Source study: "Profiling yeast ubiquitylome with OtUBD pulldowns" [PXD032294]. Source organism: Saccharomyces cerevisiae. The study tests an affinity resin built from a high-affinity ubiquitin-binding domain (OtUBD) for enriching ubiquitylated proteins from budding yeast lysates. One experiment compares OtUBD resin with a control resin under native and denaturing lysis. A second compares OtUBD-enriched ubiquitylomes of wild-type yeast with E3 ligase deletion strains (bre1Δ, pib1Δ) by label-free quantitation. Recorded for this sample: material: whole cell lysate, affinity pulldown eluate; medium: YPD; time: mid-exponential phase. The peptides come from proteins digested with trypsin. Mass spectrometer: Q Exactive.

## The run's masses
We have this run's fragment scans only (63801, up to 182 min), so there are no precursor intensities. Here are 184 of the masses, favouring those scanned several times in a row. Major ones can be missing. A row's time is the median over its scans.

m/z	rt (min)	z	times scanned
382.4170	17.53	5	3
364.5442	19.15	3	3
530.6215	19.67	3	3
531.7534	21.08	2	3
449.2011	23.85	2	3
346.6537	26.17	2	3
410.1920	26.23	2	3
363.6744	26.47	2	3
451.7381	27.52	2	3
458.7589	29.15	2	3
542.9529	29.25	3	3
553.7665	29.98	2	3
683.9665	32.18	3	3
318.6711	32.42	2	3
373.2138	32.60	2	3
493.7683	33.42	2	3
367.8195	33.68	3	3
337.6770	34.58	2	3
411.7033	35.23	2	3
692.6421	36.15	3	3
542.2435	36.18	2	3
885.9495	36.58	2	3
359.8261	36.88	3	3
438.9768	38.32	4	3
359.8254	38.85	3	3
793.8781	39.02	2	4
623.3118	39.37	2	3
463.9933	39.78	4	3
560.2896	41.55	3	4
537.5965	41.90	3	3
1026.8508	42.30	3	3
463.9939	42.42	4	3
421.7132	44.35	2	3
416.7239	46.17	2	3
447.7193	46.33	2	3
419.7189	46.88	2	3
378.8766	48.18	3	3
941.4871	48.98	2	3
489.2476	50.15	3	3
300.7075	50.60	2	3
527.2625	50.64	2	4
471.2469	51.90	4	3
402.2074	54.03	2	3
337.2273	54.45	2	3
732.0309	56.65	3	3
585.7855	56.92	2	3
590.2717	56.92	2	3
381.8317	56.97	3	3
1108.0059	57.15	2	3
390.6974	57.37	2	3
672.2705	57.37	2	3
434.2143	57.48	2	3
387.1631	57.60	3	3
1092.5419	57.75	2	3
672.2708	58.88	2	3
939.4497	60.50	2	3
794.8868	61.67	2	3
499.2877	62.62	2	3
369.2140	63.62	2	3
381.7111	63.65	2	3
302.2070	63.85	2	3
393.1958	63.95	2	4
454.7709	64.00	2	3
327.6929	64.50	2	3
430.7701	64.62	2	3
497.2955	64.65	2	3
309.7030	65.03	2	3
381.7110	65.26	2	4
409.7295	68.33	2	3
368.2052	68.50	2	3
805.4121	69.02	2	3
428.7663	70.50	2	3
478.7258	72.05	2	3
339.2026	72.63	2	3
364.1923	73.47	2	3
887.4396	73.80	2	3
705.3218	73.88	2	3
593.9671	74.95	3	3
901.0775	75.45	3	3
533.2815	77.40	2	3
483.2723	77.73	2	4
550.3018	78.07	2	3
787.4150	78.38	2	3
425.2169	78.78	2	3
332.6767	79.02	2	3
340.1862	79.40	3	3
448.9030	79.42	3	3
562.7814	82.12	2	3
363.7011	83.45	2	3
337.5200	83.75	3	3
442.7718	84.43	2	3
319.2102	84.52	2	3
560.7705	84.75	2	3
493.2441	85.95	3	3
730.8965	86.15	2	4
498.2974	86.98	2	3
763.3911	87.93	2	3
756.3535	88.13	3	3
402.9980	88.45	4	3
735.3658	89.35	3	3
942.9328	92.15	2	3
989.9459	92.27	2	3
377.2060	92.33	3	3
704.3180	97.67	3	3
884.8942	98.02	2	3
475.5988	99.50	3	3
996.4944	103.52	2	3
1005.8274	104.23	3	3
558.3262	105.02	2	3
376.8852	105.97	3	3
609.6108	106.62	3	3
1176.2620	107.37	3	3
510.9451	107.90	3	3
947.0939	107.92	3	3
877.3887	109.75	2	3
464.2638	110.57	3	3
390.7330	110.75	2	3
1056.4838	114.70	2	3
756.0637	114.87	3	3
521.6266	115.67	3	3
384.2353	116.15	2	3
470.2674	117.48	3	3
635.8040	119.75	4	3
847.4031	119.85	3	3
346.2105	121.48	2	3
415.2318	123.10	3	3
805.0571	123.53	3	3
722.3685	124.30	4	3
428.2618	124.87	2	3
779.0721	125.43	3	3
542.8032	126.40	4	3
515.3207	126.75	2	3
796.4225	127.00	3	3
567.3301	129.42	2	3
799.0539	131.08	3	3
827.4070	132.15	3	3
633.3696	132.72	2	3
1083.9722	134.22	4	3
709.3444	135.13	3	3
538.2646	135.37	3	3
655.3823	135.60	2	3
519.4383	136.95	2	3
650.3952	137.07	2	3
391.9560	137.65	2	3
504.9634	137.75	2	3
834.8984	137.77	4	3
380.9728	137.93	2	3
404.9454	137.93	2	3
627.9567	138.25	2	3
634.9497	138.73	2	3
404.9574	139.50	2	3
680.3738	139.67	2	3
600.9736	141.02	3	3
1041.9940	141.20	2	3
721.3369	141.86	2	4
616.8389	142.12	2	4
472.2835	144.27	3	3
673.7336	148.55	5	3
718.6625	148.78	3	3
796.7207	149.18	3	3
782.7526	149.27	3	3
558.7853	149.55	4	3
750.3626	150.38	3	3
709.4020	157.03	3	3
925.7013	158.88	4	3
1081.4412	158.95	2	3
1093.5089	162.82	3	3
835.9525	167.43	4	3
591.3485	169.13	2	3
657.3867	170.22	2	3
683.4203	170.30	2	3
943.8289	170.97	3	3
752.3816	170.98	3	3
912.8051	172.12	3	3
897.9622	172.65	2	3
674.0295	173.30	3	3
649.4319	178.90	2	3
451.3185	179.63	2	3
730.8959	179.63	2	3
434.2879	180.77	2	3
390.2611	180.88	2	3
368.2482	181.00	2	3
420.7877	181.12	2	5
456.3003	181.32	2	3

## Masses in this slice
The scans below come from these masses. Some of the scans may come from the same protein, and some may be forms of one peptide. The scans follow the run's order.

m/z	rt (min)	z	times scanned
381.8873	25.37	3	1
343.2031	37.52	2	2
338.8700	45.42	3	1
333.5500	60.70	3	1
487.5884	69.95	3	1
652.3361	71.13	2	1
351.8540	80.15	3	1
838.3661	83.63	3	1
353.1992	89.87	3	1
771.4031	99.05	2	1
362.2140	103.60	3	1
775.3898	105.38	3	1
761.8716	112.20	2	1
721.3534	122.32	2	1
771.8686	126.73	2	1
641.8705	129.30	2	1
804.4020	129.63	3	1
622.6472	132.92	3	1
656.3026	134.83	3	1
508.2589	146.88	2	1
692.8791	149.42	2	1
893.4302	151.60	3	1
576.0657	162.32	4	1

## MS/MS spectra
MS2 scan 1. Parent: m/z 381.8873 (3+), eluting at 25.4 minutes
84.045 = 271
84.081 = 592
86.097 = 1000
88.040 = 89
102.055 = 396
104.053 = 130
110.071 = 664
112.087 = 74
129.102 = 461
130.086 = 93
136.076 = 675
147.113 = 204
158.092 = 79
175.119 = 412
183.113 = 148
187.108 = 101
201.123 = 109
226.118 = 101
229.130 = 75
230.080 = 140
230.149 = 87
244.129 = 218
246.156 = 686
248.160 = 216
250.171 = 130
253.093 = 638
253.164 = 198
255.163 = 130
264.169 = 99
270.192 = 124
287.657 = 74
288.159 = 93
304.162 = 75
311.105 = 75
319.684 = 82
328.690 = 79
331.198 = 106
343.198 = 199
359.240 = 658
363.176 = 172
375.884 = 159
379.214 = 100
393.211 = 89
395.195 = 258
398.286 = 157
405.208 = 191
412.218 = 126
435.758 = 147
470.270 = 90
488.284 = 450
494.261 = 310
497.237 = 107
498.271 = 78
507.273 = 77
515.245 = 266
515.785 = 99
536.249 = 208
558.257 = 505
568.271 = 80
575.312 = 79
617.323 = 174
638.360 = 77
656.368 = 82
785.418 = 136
Putative IDs:
1. IRKEEEIAR (99%)
From: U3 small nucleolar RNA-associated protein 12 (DIP2, Q12220)
Explained peaks: {"immonium E-H2O": 84.045, "immonium K-NH3": 84.081, "immonium L/I": 86.097, "immonium E": 102.055, "immonium R-NH3": 112.087, "y1-NH3": 158.092, "y1": 175.119, "y2-NH3": 229.130, "y2": 246.156, "b2-NH3": 253.164, "b4-H2O 2+": 255.163, "b4 2+": 264.169, "b2": 270.192, "b5-H2O 2+": 319.684, "b5 2+": 328.690, "y3": 359.240, "precursor-H2O 3+": 375.884, "b6 2+": 393.211, "b3": 398.286, "y4-H2O": 470.270, "y4": 488.284, "y8-NH3 2+": 507.273, "y8 2+": 515.785, "y5": 617.323, "b5-H2O": 638.360, "b5": 656.368, "b6": 785.418}
Likely co-fragmented peptide: KDVDGAYM[Oxidation]TK [z=3] - y1 147.113, b2 244.129, y2 248.160, b3 343.198, y3 395.195, b5 515.245, y4 558.257

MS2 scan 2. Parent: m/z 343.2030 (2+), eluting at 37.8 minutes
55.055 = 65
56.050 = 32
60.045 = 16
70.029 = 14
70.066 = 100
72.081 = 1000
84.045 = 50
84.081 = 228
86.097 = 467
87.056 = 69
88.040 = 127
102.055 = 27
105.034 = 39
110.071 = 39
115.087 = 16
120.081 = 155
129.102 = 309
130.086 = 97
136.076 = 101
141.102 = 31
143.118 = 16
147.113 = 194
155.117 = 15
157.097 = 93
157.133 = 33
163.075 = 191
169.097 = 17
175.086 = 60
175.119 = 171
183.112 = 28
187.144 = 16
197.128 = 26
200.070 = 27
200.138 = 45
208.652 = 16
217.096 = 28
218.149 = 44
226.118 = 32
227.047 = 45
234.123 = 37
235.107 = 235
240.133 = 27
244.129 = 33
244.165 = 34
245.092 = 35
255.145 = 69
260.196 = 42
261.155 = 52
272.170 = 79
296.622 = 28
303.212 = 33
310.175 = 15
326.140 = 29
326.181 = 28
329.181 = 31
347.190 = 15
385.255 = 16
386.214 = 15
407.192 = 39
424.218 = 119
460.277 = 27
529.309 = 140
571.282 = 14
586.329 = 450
Putative IDs:
1. VGGSLPR (99%)
From: Protein NSG2 (NSG2, P53898)
Explained peaks: {"immonium S": 60.045, "immonium P": 70.066, "immonium V": 72.081, "immonium L/I": 86.097, "a2": 129.102, "b2": 157.097, "y1": 175.119, "y2-NH3": 255.145, "y2": 272.170, "y3": 385.255, "y5": 529.309, "y6": 586.329}

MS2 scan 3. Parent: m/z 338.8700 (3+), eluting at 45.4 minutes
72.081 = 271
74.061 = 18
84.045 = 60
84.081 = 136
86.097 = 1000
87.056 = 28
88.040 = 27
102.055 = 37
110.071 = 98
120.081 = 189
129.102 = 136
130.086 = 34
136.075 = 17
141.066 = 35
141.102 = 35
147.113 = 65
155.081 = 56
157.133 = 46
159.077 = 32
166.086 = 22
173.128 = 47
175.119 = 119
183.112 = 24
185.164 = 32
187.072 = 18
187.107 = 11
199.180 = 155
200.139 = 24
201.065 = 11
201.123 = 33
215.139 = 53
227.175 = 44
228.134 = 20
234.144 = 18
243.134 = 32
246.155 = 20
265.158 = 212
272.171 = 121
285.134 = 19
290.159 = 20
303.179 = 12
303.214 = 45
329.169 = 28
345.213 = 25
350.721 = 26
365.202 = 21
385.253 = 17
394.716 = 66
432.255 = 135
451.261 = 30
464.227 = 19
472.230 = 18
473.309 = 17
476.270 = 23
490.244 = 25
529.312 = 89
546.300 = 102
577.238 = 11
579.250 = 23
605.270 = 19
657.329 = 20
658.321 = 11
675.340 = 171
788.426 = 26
Putative IDs:
1. ILLENEKR (99%)
From: Intermembrane lipid transfer protein VPS13 (VPS13, Q07878)
Explained peaks: {"immonium E-H2O": 84.045, "immonium K-NH3": 84.081, "immonium L/I": 86.097, "immonium N": 87.056, "immonium E": 102.055, "y1": 175.119, "a2": 199.180, "int. LE-CO": 215.139, "b2": 227.175, "int. LE": 243.134, "y2": 303.214, "y5-H2O 2+": 329.169, "y6 2+": 394.716, "y3": 432.255, "y7 2+": 451.261, "y4": 546.300, "y5-H2O": 657.329, "y5": 675.340, "y6": 788.426}

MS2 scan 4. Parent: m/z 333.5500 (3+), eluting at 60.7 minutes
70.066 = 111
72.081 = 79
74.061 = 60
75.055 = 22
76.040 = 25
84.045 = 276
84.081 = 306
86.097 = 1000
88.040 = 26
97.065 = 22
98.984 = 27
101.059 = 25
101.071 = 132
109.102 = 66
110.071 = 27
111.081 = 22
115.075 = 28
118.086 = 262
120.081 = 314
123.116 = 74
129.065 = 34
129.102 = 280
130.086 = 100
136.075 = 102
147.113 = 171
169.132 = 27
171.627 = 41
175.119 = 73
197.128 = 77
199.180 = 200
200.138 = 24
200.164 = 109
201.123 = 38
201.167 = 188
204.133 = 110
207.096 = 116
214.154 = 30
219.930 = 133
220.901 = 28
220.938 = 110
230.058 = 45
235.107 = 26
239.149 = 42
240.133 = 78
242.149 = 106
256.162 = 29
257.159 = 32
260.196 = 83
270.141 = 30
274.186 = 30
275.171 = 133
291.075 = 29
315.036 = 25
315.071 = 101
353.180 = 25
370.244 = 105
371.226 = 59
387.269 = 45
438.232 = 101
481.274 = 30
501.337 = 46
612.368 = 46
Putative IDs:
1. KQIQLQLK (95%)
From: Intermembrane lipid transfer protein VPS13 (VPS13, Q07878)
Explained peaks: {"y1 2+": 74.061, "immonium Q-NH3": 84.045, "immonium K-NH3": 84.081, "immonium L/I": 86.097, "immonium Q": 101.071, "b2-H2O 2+": 120.081, "y1-H2O": 129.102, "y1-NH3": 130.086, "y1": 147.113, "b2-H2O": 239.149, "b2-NH3": 240.133, "b2": 257.159, "y2": 260.196, "b3": 370.244, "y3-NH3": 371.226, "b4-NH3": 481.274, "y4": 501.337, "y5-NH3": 612.368}

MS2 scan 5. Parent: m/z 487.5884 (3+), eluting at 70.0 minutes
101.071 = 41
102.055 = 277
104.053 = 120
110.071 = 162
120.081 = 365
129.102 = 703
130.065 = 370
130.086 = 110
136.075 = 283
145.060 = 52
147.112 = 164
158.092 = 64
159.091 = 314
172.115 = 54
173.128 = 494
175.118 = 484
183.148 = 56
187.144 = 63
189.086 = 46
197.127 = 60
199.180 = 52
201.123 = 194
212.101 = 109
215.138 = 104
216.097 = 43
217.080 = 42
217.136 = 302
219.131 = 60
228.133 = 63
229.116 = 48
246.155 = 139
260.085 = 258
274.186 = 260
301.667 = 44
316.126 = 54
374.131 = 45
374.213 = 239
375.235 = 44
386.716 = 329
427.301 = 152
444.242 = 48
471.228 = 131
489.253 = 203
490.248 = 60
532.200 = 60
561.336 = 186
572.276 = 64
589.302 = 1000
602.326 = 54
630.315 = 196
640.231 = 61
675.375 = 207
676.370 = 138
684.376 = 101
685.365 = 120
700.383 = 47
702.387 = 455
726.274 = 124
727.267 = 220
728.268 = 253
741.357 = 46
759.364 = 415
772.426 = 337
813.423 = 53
Putative IDs:
1. KVSEWELTNQAR (99%)
From: Intermembrane lipid transfer protein VPS13 (VPS13, Q07878)
Explained peaks: {"immonium Q": 101.071, "immonium E": 102.055, "y1-NH3": 158.092, "immonium W": 159.091, "y1": 175.118, "y2": 246.155, "y3": 374.213, "b4": 444.242, "y4-NH3": 471.228, "int. SEWE": 532.200, "y5-NH3": 572.276, "y5": 589.302, "a5": 602.326, "b5": 630.315, "y6-H2O": 684.376, "y6-NH3": 685.365, "y6": 702.387, "b6-H2O": 741.357, "b6": 759.364, "y7-H2O": 813.423}

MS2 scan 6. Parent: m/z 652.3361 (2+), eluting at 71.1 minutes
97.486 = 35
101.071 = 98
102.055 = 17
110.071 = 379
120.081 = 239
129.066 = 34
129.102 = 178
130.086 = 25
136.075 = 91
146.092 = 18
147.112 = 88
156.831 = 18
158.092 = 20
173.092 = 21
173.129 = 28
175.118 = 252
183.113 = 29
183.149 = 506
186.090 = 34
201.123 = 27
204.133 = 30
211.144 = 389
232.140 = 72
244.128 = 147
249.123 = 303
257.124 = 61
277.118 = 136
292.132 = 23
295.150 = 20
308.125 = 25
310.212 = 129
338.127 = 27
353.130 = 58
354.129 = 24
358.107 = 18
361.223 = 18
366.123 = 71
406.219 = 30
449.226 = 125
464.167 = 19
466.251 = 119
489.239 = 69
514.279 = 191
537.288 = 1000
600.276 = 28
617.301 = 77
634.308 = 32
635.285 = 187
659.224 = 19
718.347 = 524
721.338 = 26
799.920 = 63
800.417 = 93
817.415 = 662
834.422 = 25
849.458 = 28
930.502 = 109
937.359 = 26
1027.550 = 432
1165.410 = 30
Putative IDs:
1. FEPIVTQQEGR (99%)
From: Pheromone receptor transcription factor (MCM1, P11746)
Explained peaks: {"immonium Q": 101.071, "immonium E": 102.055, "immonium F": 120.081, "y1-NH3": 158.092, "int. VT-CO": 173.129, "y1": 175.118, "int. VT-H2O": 183.113, "int. PI-CO": 183.149, "int. VT": 201.123, "int. PI": 211.144, "y2": 232.140, "a2": 249.123, "int. QQ": 257.124, "b2": 277.118, "int. PIV": 310.212, "y4": 489.239, "y9 2+": 514.279, "y5-NH3": 600.276, "y5": 617.301, "y6": 718.347, "y7": 817.415, "y8": 930.502, "y9": 1027.550}

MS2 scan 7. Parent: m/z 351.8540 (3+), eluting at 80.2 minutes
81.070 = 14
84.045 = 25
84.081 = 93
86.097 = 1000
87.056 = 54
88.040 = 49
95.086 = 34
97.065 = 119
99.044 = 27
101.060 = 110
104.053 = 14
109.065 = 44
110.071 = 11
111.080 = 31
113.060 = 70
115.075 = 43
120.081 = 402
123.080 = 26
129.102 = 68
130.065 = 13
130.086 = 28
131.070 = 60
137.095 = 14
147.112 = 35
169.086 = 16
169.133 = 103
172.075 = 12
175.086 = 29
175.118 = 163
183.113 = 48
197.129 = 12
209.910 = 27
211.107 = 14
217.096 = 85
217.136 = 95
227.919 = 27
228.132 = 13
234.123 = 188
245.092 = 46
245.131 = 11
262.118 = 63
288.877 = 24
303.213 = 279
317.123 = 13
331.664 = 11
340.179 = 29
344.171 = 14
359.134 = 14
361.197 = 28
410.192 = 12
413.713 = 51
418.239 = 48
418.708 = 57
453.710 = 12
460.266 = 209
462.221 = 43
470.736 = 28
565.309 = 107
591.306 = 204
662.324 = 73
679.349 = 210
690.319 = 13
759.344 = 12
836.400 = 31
Putative IDs:
1. LNFNFDKR (99%)
From: Intermembrane lipid transfer protein VPS13 (VPS13, Q07878)
Explained peaks: {"immonium K-NH3": 84.081, "immonium L/I": 86.097, "immonium N": 87.056, "immonium D": 88.040, "immonium F": 120.081, "y1": 175.118, "b2-NH3": 211.107, "b2": 228.132, "int. NF-CO": 234.123, "int. NF": 262.118, "y2": 303.213, "y5-NH3 2+": 331.664, "y5 2+": 340.179, "y6 2+": 413.713, "y3": 418.239, "y7-NH3 2+": 462.221, "y7 2+": 470.736, "y4": 565.309, "y5-NH3": 662.324, "y5": 679.349}

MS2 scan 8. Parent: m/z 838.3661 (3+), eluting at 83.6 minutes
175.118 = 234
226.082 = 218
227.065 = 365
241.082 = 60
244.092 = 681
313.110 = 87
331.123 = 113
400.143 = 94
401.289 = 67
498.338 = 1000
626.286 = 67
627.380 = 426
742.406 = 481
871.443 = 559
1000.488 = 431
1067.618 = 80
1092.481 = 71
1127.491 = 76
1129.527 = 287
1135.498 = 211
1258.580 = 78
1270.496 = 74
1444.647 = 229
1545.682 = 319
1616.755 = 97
Putative IDs:
1. DQSSIDNHATGEEEEEDEPLLR (99%)
From: Intermembrane lipid transfer protein VPS13 (VPS13, Q07878)
Explained peaks: {"y1": 175.118, "b2-H2O": 226.082, "b2-NH3": 227.065, "b2": 244.092, "b3-H2O": 313.110, "b3": 331.123, "b4-H2O": 400.143, "y3": 401.289, "y4": 498.338, "y5": 627.380, "y6": 742.406, "y7": 871.443, "y8": 1000.488, "y9": 1129.527, "y20 2+": 1135.498, "y10": 1258.580, "y12": 1444.647, "y13": 1545.682}

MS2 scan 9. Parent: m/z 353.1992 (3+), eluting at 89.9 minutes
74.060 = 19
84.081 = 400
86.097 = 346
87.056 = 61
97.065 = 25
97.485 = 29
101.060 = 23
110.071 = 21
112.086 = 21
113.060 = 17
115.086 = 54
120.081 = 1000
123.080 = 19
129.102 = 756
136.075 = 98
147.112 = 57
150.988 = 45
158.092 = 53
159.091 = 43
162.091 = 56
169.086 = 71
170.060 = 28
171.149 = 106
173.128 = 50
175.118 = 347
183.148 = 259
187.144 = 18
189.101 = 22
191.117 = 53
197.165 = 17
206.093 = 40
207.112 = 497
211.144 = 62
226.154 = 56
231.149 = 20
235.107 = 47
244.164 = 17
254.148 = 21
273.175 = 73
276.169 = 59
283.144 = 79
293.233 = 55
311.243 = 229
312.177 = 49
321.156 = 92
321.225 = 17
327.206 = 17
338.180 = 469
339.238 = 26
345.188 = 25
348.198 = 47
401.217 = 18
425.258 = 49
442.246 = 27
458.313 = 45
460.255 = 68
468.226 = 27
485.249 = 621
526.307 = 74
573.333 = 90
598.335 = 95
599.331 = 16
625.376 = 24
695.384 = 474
Putative IDs:
1. SFKPIFYR (99%)
From: Intermembrane lipid transfer protein VPS13 (VPS13, Q07878)
Explained peaks: {"immonium K-NH3": 84.081, "immonium L/I": 86.097, "immonium R-NH3": 112.086, "immonium F": 120.081, "immonium Y": 136.075, "y1-NH3": 158.092, "y1": 175.118, "int. PI-CO": 183.148, "a2": 207.112, "int. PI": 211.144, "int. KP": 226.154, "b2": 235.107, "int. FK": 276.169, "y2-NH3": 321.156, "y2": 338.180, "int. KPI": 339.238, "b3-H2O": 345.188, "y5 2+": 348.198, "b4": 460.255, "y3-NH3": 468.226, "y3": 485.249, "b5": 573.333, "y4": 598.335, "y5": 695.384}

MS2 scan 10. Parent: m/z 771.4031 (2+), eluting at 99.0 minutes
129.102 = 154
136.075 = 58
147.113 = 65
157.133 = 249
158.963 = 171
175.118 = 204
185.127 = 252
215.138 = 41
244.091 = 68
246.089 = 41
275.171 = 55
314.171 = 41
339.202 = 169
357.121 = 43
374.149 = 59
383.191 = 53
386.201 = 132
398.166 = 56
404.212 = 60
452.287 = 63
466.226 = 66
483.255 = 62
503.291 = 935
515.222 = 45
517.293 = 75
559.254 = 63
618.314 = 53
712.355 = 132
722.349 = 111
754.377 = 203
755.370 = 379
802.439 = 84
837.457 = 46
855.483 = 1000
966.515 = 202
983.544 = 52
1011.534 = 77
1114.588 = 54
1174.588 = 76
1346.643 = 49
Putative IDs:
1. ALENMQPLQIEQK (99%)
From: Intermembrane lipid transfer protein VPS13 (VPS13, Q07878)
Explained peaks: {"y1-H2O": 129.102, "y1": 147.113, "a2": 157.133, "b2": 185.127, "y2": 275.171, "b3": 314.171, "int. QPL": 339.202, "int. NMQ": 374.149, "y3-H2O": 386.201, "y3": 404.212, "int. PLQI": 452.287, "y4": 517.293, "b5": 559.254, "y7": 855.483, "y8-NH3": 966.515, "y8": 983.544, "y9": 1114.588}

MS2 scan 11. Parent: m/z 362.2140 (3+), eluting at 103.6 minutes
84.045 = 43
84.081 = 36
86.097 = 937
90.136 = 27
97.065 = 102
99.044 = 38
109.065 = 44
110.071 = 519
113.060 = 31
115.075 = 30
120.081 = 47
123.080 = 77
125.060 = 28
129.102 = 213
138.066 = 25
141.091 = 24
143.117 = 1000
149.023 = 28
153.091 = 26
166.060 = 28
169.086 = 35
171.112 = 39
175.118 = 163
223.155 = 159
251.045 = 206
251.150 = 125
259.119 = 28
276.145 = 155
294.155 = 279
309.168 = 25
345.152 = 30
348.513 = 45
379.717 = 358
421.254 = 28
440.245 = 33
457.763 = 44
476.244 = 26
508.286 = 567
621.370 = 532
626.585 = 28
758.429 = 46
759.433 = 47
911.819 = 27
Putative IDs:
1. GLGVHISFVR (99%)
From: ADP-ribosylation factor GTPase-activating protein GCS1 (GCS1, P35197)
Explained peaks: {"immonium L/I": 86.097, "immonium H": 110.071, "immonium F": 120.081, "a2": 143.117, "b2": 171.112, "y1": 175.118, "int. HI-CO": 223.155, "int. HI": 251.150, "int. GVH": 294.155, "y6 2+": 379.717, "y3": 421.254, "y8 2+": 457.763, "y4": 508.286, "y5": 621.370, "y6": 758.429}

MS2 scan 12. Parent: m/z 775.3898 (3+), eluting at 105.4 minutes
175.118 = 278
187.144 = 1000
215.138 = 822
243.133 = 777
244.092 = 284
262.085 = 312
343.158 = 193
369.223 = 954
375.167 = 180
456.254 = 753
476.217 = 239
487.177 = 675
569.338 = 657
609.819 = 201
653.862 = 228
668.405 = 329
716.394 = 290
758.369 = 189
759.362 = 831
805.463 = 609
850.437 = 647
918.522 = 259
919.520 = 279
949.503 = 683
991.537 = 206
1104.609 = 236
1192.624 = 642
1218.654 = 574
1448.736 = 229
Putative IDs:
1. TIM[Oxidation]NIDATTEGENLHVLSPPR (99%)
From: Intermembrane lipid transfer protein VPS13 (VPS13, Q07878)
Explained peaks: {"y1": 175.118, "a2": 187.144, "b2": 215.138, "int. EN": 244.092, "int. M[Oxidation]N": 262.085, "int. NID": 343.158, "y3": 369.223, "int. IM[Oxidation]N": 375.167, "y4": 456.254, "b4": 476.217, "y5": 569.338, "y6": 668.405, "y7": 805.463, "y11": 1218.654, "y13": 1448.736}

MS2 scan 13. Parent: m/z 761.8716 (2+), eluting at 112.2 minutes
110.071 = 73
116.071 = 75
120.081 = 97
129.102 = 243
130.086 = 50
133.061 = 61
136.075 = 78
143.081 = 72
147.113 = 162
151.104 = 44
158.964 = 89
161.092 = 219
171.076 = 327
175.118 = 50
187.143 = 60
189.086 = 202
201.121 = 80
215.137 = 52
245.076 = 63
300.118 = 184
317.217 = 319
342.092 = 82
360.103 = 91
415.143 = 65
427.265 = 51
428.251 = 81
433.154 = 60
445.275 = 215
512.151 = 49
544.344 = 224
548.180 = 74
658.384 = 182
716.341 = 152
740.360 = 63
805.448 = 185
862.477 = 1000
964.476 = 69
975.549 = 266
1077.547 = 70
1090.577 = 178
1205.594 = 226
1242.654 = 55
Putative IDs:
1. STEDDLGFNVQGLK (99%)
From: U3 small nucleolar RNA-associated protein 12 (DIP2, Q12220)
Explained peaks: {"immonium F": 120.081, "y1-H2O": 129.102, "y1-NH3": 130.086, "y1": 147.113, "a2": 161.092, "b2-H2O": 171.076, "b2": 189.086, "int. ED": 245.076, "b3-H2O": 300.118, "y3": 317.217, "int. EDD-H2O": 342.092, "int. EDD": 360.103, "b4-H2O": 415.143, "y4-H2O": 427.265, "y4-NH3": 428.251, "b4": 433.154, "y4": 445.275, "y5": 544.344, "b5": 548.180, "y6": 658.384, "y7": 805.448, "y8": 862.477, "y9": 975.549, "y10": 1090.577, "y11": 1205.594}

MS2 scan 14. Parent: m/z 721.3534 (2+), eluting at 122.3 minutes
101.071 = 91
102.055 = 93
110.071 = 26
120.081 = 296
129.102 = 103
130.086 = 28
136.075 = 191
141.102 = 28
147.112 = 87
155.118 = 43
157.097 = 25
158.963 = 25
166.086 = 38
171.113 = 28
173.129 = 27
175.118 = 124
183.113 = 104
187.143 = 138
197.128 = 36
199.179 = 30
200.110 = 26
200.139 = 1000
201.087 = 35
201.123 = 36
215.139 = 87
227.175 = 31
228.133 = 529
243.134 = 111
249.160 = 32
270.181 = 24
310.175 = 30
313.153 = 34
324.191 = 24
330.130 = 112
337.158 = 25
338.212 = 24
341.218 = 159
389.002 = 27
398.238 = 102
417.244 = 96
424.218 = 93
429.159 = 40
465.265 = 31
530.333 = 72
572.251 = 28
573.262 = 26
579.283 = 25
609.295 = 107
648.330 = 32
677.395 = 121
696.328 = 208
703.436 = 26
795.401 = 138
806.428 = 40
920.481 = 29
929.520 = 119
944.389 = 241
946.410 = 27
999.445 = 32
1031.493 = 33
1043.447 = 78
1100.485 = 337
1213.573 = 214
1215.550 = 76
Putative IDs:
1. NILGVC[Methylthio]VSGQNYK via the M+1 peak (99%)
From: Intermembrane lipid transfer protein VPS13 (VPS13, Q07878)
Explained peaks: {"immonium Q": 101.071, "y1-H2O": 129.102, "y1-NH3": 130.086, "immonium Y": 136.075, "y1": 147.112, "int. GV": 157.097, "int. LG": 171.113, "int. IL-CO": 199.179, "a2": 200.139, "int. IL": 227.175, "b2": 228.133, "int. LGV": 270.181, "y2": 310.175, "b3-NH3": 324.191, "b3": 341.218, "b4": 398.238, "y3": 424.218, "y5": 609.295, "y6": 696.328, "y7": 795.401, "y8": 944.389, "y10": 1100.485, "y11": 1213.573}

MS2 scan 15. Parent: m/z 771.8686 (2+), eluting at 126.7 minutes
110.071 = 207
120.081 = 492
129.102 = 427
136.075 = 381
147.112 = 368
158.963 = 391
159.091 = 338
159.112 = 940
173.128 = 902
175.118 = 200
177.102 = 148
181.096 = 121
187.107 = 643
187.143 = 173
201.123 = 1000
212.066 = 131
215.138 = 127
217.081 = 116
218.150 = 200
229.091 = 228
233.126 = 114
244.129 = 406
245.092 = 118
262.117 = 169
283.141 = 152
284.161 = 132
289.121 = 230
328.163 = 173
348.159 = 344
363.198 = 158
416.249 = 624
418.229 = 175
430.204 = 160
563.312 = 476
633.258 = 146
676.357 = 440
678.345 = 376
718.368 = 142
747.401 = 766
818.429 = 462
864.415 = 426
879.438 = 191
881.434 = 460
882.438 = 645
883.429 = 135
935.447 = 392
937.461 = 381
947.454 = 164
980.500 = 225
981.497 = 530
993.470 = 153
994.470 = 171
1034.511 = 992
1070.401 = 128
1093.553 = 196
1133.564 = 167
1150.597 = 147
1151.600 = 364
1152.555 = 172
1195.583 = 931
Putative IDs:
1. SIM[Oxidation]PYAWDFPTAK (99%)
From: Intermembrane lipid transfer protein VPS13 (VPS13, Q07878)
Explained peaks: {"immonium F": 120.081, "y1-H2O": 129.102, "immonium Y": 136.075, "y1": 147.112, "immonium W": 159.091, "a2": 173.128, "b2": 201.123, "y2": 218.150, "b3-CH4SO": 284.161, "b3": 348.159, "y4": 416.249, "y5": 563.312, "y6": 678.345, "y7": 864.415, "y8": 935.447, "y10": 1195.583}

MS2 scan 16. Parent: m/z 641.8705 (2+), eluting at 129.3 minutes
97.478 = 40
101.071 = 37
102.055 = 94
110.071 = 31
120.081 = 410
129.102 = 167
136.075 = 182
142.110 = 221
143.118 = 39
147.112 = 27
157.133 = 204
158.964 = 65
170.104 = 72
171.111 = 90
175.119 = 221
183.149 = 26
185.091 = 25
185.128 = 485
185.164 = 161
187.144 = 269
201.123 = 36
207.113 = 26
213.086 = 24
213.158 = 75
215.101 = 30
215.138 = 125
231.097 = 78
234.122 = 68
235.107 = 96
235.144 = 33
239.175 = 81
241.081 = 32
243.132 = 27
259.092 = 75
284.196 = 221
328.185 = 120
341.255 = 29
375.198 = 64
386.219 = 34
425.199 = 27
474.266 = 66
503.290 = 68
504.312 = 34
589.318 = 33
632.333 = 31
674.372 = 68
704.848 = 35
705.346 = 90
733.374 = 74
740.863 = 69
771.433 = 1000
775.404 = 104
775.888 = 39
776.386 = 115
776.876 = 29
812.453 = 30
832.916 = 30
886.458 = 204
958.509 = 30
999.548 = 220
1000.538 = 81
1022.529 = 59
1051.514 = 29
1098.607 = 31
Putative IDs:
1. LAVLDPSILGER (99%)
From: Intermembrane lipid transfer protein VPS13 (VPS13, Q07878)
Explained peaks: {"immonium E": 102.055, "int. AV-CO": 143.118, "a2": 157.133, "int. AV": 171.111, "y1": 175.119, "int. PS": 185.091, "b2": 185.128, "int. VL-CO": 185.164, "int. SI": 201.123, "int. DP": 213.086, "int. VL": 213.158, "b3": 284.196, "int. VLD": 328.185, "y7 2+": 386.219, "y4": 474.266, "y7": 771.433, "y8": 886.458, "y9": 999.548, "y10": 1098.607}

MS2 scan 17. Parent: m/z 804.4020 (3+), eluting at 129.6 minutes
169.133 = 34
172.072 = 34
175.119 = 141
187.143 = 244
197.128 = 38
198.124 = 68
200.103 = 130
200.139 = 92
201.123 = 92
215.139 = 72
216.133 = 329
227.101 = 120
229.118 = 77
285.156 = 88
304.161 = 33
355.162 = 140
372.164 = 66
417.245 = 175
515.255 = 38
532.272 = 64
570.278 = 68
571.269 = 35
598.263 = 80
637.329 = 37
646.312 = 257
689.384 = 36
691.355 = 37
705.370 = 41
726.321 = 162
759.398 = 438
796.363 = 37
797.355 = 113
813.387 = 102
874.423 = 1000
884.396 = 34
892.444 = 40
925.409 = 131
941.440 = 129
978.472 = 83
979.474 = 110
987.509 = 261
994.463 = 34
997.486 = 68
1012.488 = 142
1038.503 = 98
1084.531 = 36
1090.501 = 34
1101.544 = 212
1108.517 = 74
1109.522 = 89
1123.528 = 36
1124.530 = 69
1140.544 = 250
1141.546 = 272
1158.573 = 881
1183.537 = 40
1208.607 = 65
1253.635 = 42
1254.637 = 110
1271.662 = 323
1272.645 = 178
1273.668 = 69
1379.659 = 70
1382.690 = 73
Putative IDs:
1. SKPEQGWQAQIGNIDINDLER (99%)
From: Protein SST2 (SST2, P11972)
Explained peaks: {"int. GN": 172.072, "y1": 175.119, "b2-H2O": 198.124, "int. QA": 200.103, "int. ID-CO": 201.123, "b2": 216.133, "int. PE": 227.101, "int. ID": 229.118, "int. IGN": 285.156, "y2": 304.161, "int. PEQ": 355.162, "int. QGW": 372.164, "y3": 417.245, "y4": 532.272, "y10-NH3 2+": 571.269, "int. PEQGW": 598.263, "y5": 646.312, "y12-H2O 2+": 691.355, "int. PEQGWQ": 726.321, "y6": 759.398, "b7-NH3": 796.363, "b7": 813.387, "y7": 874.423, "b8": 941.440, "y8": 987.509, "b9-H2O": 994.463, "b9": 1012.488, "y9-NH3": 1084.531, "y9": 1101.544, "b10-NH3": 1123.528, "b10": 1140.544, "y10-NH3": 1141.546, "y10": 1158.573, "b11": 1253.635, "y11-NH3": 1254.637, "y11": 1271.662, "y12-NH3": 1382.690}

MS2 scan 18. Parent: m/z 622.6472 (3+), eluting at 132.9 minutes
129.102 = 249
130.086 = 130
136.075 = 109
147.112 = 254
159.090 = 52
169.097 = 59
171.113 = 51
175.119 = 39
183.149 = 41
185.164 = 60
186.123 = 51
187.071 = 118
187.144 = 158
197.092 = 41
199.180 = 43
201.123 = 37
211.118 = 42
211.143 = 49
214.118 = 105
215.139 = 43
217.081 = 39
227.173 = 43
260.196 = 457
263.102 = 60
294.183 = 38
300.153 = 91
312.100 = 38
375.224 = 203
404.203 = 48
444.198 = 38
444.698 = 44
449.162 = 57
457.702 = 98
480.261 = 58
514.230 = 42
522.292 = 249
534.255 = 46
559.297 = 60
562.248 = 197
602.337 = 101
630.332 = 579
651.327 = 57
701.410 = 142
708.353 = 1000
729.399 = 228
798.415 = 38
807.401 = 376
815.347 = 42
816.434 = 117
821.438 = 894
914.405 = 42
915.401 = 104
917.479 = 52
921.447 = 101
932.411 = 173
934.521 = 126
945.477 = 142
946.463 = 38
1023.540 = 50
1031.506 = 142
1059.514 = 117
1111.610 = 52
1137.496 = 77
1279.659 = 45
Putative IDs:
1. ARPSFAVSENPTEWFK (99%)
From: Intermembrane lipid transfer protein VPS13 (VPS13, Q07878)
Explained peaks: {"y1-H2O": 129.102, "y1-NH3": 130.086, "y1": 147.112, "immonium W": 159.090, "b2-NH3": 211.118, "y2": 294.183, "y6 2+": 404.203, "y3": 480.261, "int. PTEW": 514.230, "b5": 559.297, "a6": 602.337, "b6": 630.332, "a7": 701.410, "b7": 729.399, "b8-H2O": 798.415, "y6": 807.401, "b8": 816.434, "a9": 917.479, "y7": 921.447, "b9": 945.477, "b10": 1059.514}

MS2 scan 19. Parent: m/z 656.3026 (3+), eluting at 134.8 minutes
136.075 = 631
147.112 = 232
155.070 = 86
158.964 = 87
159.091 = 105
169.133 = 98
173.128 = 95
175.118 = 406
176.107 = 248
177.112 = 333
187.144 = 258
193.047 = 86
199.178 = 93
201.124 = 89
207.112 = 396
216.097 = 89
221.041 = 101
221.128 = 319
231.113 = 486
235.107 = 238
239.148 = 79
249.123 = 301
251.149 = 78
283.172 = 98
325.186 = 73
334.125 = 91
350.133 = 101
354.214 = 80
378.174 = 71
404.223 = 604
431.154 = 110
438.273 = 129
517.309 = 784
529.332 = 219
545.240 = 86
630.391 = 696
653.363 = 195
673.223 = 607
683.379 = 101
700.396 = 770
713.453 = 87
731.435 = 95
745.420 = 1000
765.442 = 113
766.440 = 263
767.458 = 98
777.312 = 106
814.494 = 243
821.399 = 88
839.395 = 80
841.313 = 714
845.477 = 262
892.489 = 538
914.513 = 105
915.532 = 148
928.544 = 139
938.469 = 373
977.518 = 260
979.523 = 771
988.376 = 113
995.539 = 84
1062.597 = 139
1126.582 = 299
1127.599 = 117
Putative IDs:
1. GHSEM[Oxidation]DPAFSFDILTQR (99%)
From: Intermembrane lipid transfer protein VPS13 (VPS13, Q07878)
Explained peaks: {"y1": 175.118, "int. FS-CO": 207.112, "int. FS": 235.107, "int. SFD": 350.133, "y3": 404.223, "y4": 517.309, "y5": 630.391, "b6": 673.223, "y6": 745.420, "b8-CH4SO": 777.312, "b8": 841.313, "y7": 892.489, "y8": 979.523, "b9": 988.376, "y9": 1126.582}

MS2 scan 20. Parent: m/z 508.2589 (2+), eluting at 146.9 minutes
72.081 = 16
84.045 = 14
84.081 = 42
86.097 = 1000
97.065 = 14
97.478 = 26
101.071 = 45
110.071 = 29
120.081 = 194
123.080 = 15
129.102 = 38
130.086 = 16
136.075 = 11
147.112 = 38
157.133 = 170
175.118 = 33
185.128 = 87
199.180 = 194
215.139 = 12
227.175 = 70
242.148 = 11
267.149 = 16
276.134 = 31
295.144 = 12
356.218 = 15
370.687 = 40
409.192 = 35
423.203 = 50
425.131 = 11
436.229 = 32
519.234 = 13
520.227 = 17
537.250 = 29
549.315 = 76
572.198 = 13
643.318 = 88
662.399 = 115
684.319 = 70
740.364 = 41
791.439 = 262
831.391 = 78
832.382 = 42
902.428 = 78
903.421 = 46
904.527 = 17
Putative IDs:
1. IAFFQC[Methylthio]IK (99%)
From: Intermembrane lipid transfer protein VPS13 (VPS13, Q07878)
Explained peaks: {"immonium Q-NH3": 84.045, "immonium K-NH3": 84.081, "immonium L/I": 86.097, "immonium Q": 101.071, "immonium F": 120.081, "y1-H2O": 129.102, "y1-NH3": 130.086, "y1": 147.112, "a2": 157.133, "b2": 185.128, "int. FF-CO": 267.149, "int. FQ": 276.134, "int. FF": 295.144, "y3": 409.192, "int. FFQ": 423.203, "int. FQC[Methylthio]": 425.131, "y4-NH3": 520.227, "y4": 537.250, "int. FFQC[Methylthio]": 572.198, "y5": 684.319, "y6": 831.391, "y7": 902.428}

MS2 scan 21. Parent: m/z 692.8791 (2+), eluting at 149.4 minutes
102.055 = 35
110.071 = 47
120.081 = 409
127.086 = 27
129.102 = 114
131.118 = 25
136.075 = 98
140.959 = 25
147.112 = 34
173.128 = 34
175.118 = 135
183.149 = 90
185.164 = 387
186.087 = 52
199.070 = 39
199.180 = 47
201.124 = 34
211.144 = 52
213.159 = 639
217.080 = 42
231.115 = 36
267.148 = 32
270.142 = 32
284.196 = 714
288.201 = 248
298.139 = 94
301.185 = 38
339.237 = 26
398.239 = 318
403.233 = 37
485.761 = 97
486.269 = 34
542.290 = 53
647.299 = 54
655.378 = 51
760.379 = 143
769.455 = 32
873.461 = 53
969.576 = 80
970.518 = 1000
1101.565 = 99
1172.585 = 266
Putative IDs:
1. VLAMPLLEDDLR (99%)
From: Protein JSN1 (JSN1, P47135)
Explained peaks: {"immonium E": 102.055, "y1": 175.118, "int. PL-CO": 183.149, "a2": 185.164, "int. PL": 211.144, "b2": 213.159, "b3": 284.196, "y2": 288.201, "y3": 403.233, "y8 2+": 485.761, "y5": 647.299, "y6": 760.379, "y7": 873.461, "y8": 970.518, "y9": 1101.565, "y10": 1172.585}
Likely co-fragmented peptide: ESVVSLILGSPPGK [z=2] - y1 147.112, b2 217.080, y3 301.185, y4 398.239, y6 542.290, y7 655.378

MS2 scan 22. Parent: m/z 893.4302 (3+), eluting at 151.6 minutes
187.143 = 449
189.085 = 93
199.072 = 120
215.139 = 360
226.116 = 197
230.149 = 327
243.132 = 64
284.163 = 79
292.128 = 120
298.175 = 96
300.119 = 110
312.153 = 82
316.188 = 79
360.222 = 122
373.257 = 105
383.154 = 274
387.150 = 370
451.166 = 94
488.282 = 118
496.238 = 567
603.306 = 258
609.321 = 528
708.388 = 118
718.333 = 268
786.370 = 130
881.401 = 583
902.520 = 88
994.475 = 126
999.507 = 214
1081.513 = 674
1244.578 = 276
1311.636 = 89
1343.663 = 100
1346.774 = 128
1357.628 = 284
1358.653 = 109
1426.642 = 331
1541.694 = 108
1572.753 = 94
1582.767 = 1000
Putative IDs:
1. STESIC[Methylthio]SLTKPQLYSLYDDDVVR (90%)
From: Protein NSG2 (NSG2, P53898)
Explained peaks: {"int. LT-CO": 187.143, "b2": 189.085, "int. LT": 215.139, "int. PQ": 226.116, "int. TK": 230.149, "b3-H2O": 300.119, "y3": 373.257, "b4-H2O": 387.150, "int. C[Methylthio]SLT": 451.166, "y4": 488.282, "y5": 603.306, "y6": 718.333, "y7": 881.401, "y8": 994.475, "y9": 1081.513, "y10": 1244.578, "y13": 1582.767}

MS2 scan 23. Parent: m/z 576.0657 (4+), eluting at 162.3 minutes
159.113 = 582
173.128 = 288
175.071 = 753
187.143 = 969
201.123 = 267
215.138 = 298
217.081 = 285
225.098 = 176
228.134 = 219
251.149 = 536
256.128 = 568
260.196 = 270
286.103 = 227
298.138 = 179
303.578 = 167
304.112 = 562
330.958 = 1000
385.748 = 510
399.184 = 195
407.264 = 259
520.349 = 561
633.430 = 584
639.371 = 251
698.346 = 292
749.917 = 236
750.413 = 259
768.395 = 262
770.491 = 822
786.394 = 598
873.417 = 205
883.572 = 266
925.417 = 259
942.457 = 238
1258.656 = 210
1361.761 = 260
Putative IDs:
1. SSVTDSIIHSDYLIHILFIK (90%)
From: Protein SST2 (SST2, P11972)
Explained peaks: {"b2": 175.071, "b3-H2O": 256.128, "y2": 260.196, "int. TDS-H2O": 286.103, "int. TDS": 304.112, "y6 2+": 385.748, "y3": 407.264, "y4": 520.349, "y5": 633.430, "y12 2+": 749.917, "y12 2+ iso1": 750.413, "y6": 770.491, "y7": 883.572}

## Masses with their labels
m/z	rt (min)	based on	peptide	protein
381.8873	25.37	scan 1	IRKEEEIAR	DIP2
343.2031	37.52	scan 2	VGGSLPR	NSG2
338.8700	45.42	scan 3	ILLENEKR	VPS13
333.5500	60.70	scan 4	KQIQLQLK	VPS13
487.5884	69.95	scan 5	KVSEWELTNQAR	VPS13
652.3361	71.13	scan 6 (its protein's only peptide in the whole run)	FEPIVTQQEGR	MCM1 (rests on one peptide)
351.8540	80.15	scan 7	LNFNFDKR	VPS13
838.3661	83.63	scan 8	DQSSIDNHATGEEEEEDEPLLR	VPS13
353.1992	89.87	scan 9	SFKPIFYR	VPS13
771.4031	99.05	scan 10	ALENMQPLQIEQK	VPS13
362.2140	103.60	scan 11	GLGVHISFVR	GCS1
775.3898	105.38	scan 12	TIM[Oxidation]NIDATTEGENLHVLSPPR	VPS13
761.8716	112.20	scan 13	STEDDLGFNVQGLK	DIP2
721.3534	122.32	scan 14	NILGVC[Methylthio]VSGQNYK via the M+1 peak	VPS13
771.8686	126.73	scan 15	SIM[Oxidation]PYAWDFPTAK	VPS13
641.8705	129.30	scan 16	LAVLDPSILGER	VPS13
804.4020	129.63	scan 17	SKPEQGWQAQIGNIDINDLER	SST2
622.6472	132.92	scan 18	ARPSFAVSENPTEWFK	VPS13
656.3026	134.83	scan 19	GHSEM[Oxidation]DPAFSFDILTQR	VPS13
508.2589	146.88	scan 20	IAFFQC[Methylthio]IK	VPS13
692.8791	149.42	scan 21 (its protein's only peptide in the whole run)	VLAMPLLEDDLR	JSN1 (rests on one peptide)
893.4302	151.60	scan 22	STESIC[Methylthio]SLTKPQLYSLYDDDVVR	NSG2
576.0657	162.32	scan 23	SSVTDSIIHSDYLIHILFIK	SST2

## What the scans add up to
- Scans 1 and 13: 2 peptides of U3 small nucleolar RNA-associated protein 12 (DIP2, Q12220). These scans cover residues 286-294 and 893-906 of its 943 residues.
- Scans 2 and 22: 2 peptides of Protein NSG2 (NSG2, P53898). These scans cover residues 12-34 and 71-77 of its 299 residues.
- Scans 3, 4, 5, 7, 8, 9, 10, 12, 14, 15, 16, 18, 19 and 20: 14 peptides of Intermembrane lipid transfer protein VPS13 (VPS13, Q07878). These scans cover residues 113-124, 329-344, 586-607, 871-878, 883-895, 908-915, 932-939, 1709-1720, 1819-1835, 1927-1960, 2236-2243, 2460-2467 and 2472-2484 of its 3144 residues.
- Scans 17 and 23: 2 peptides of Protein SST2 (SST2, P11972). These scans cover residues 172-191 and 230-250 of its 698 residues.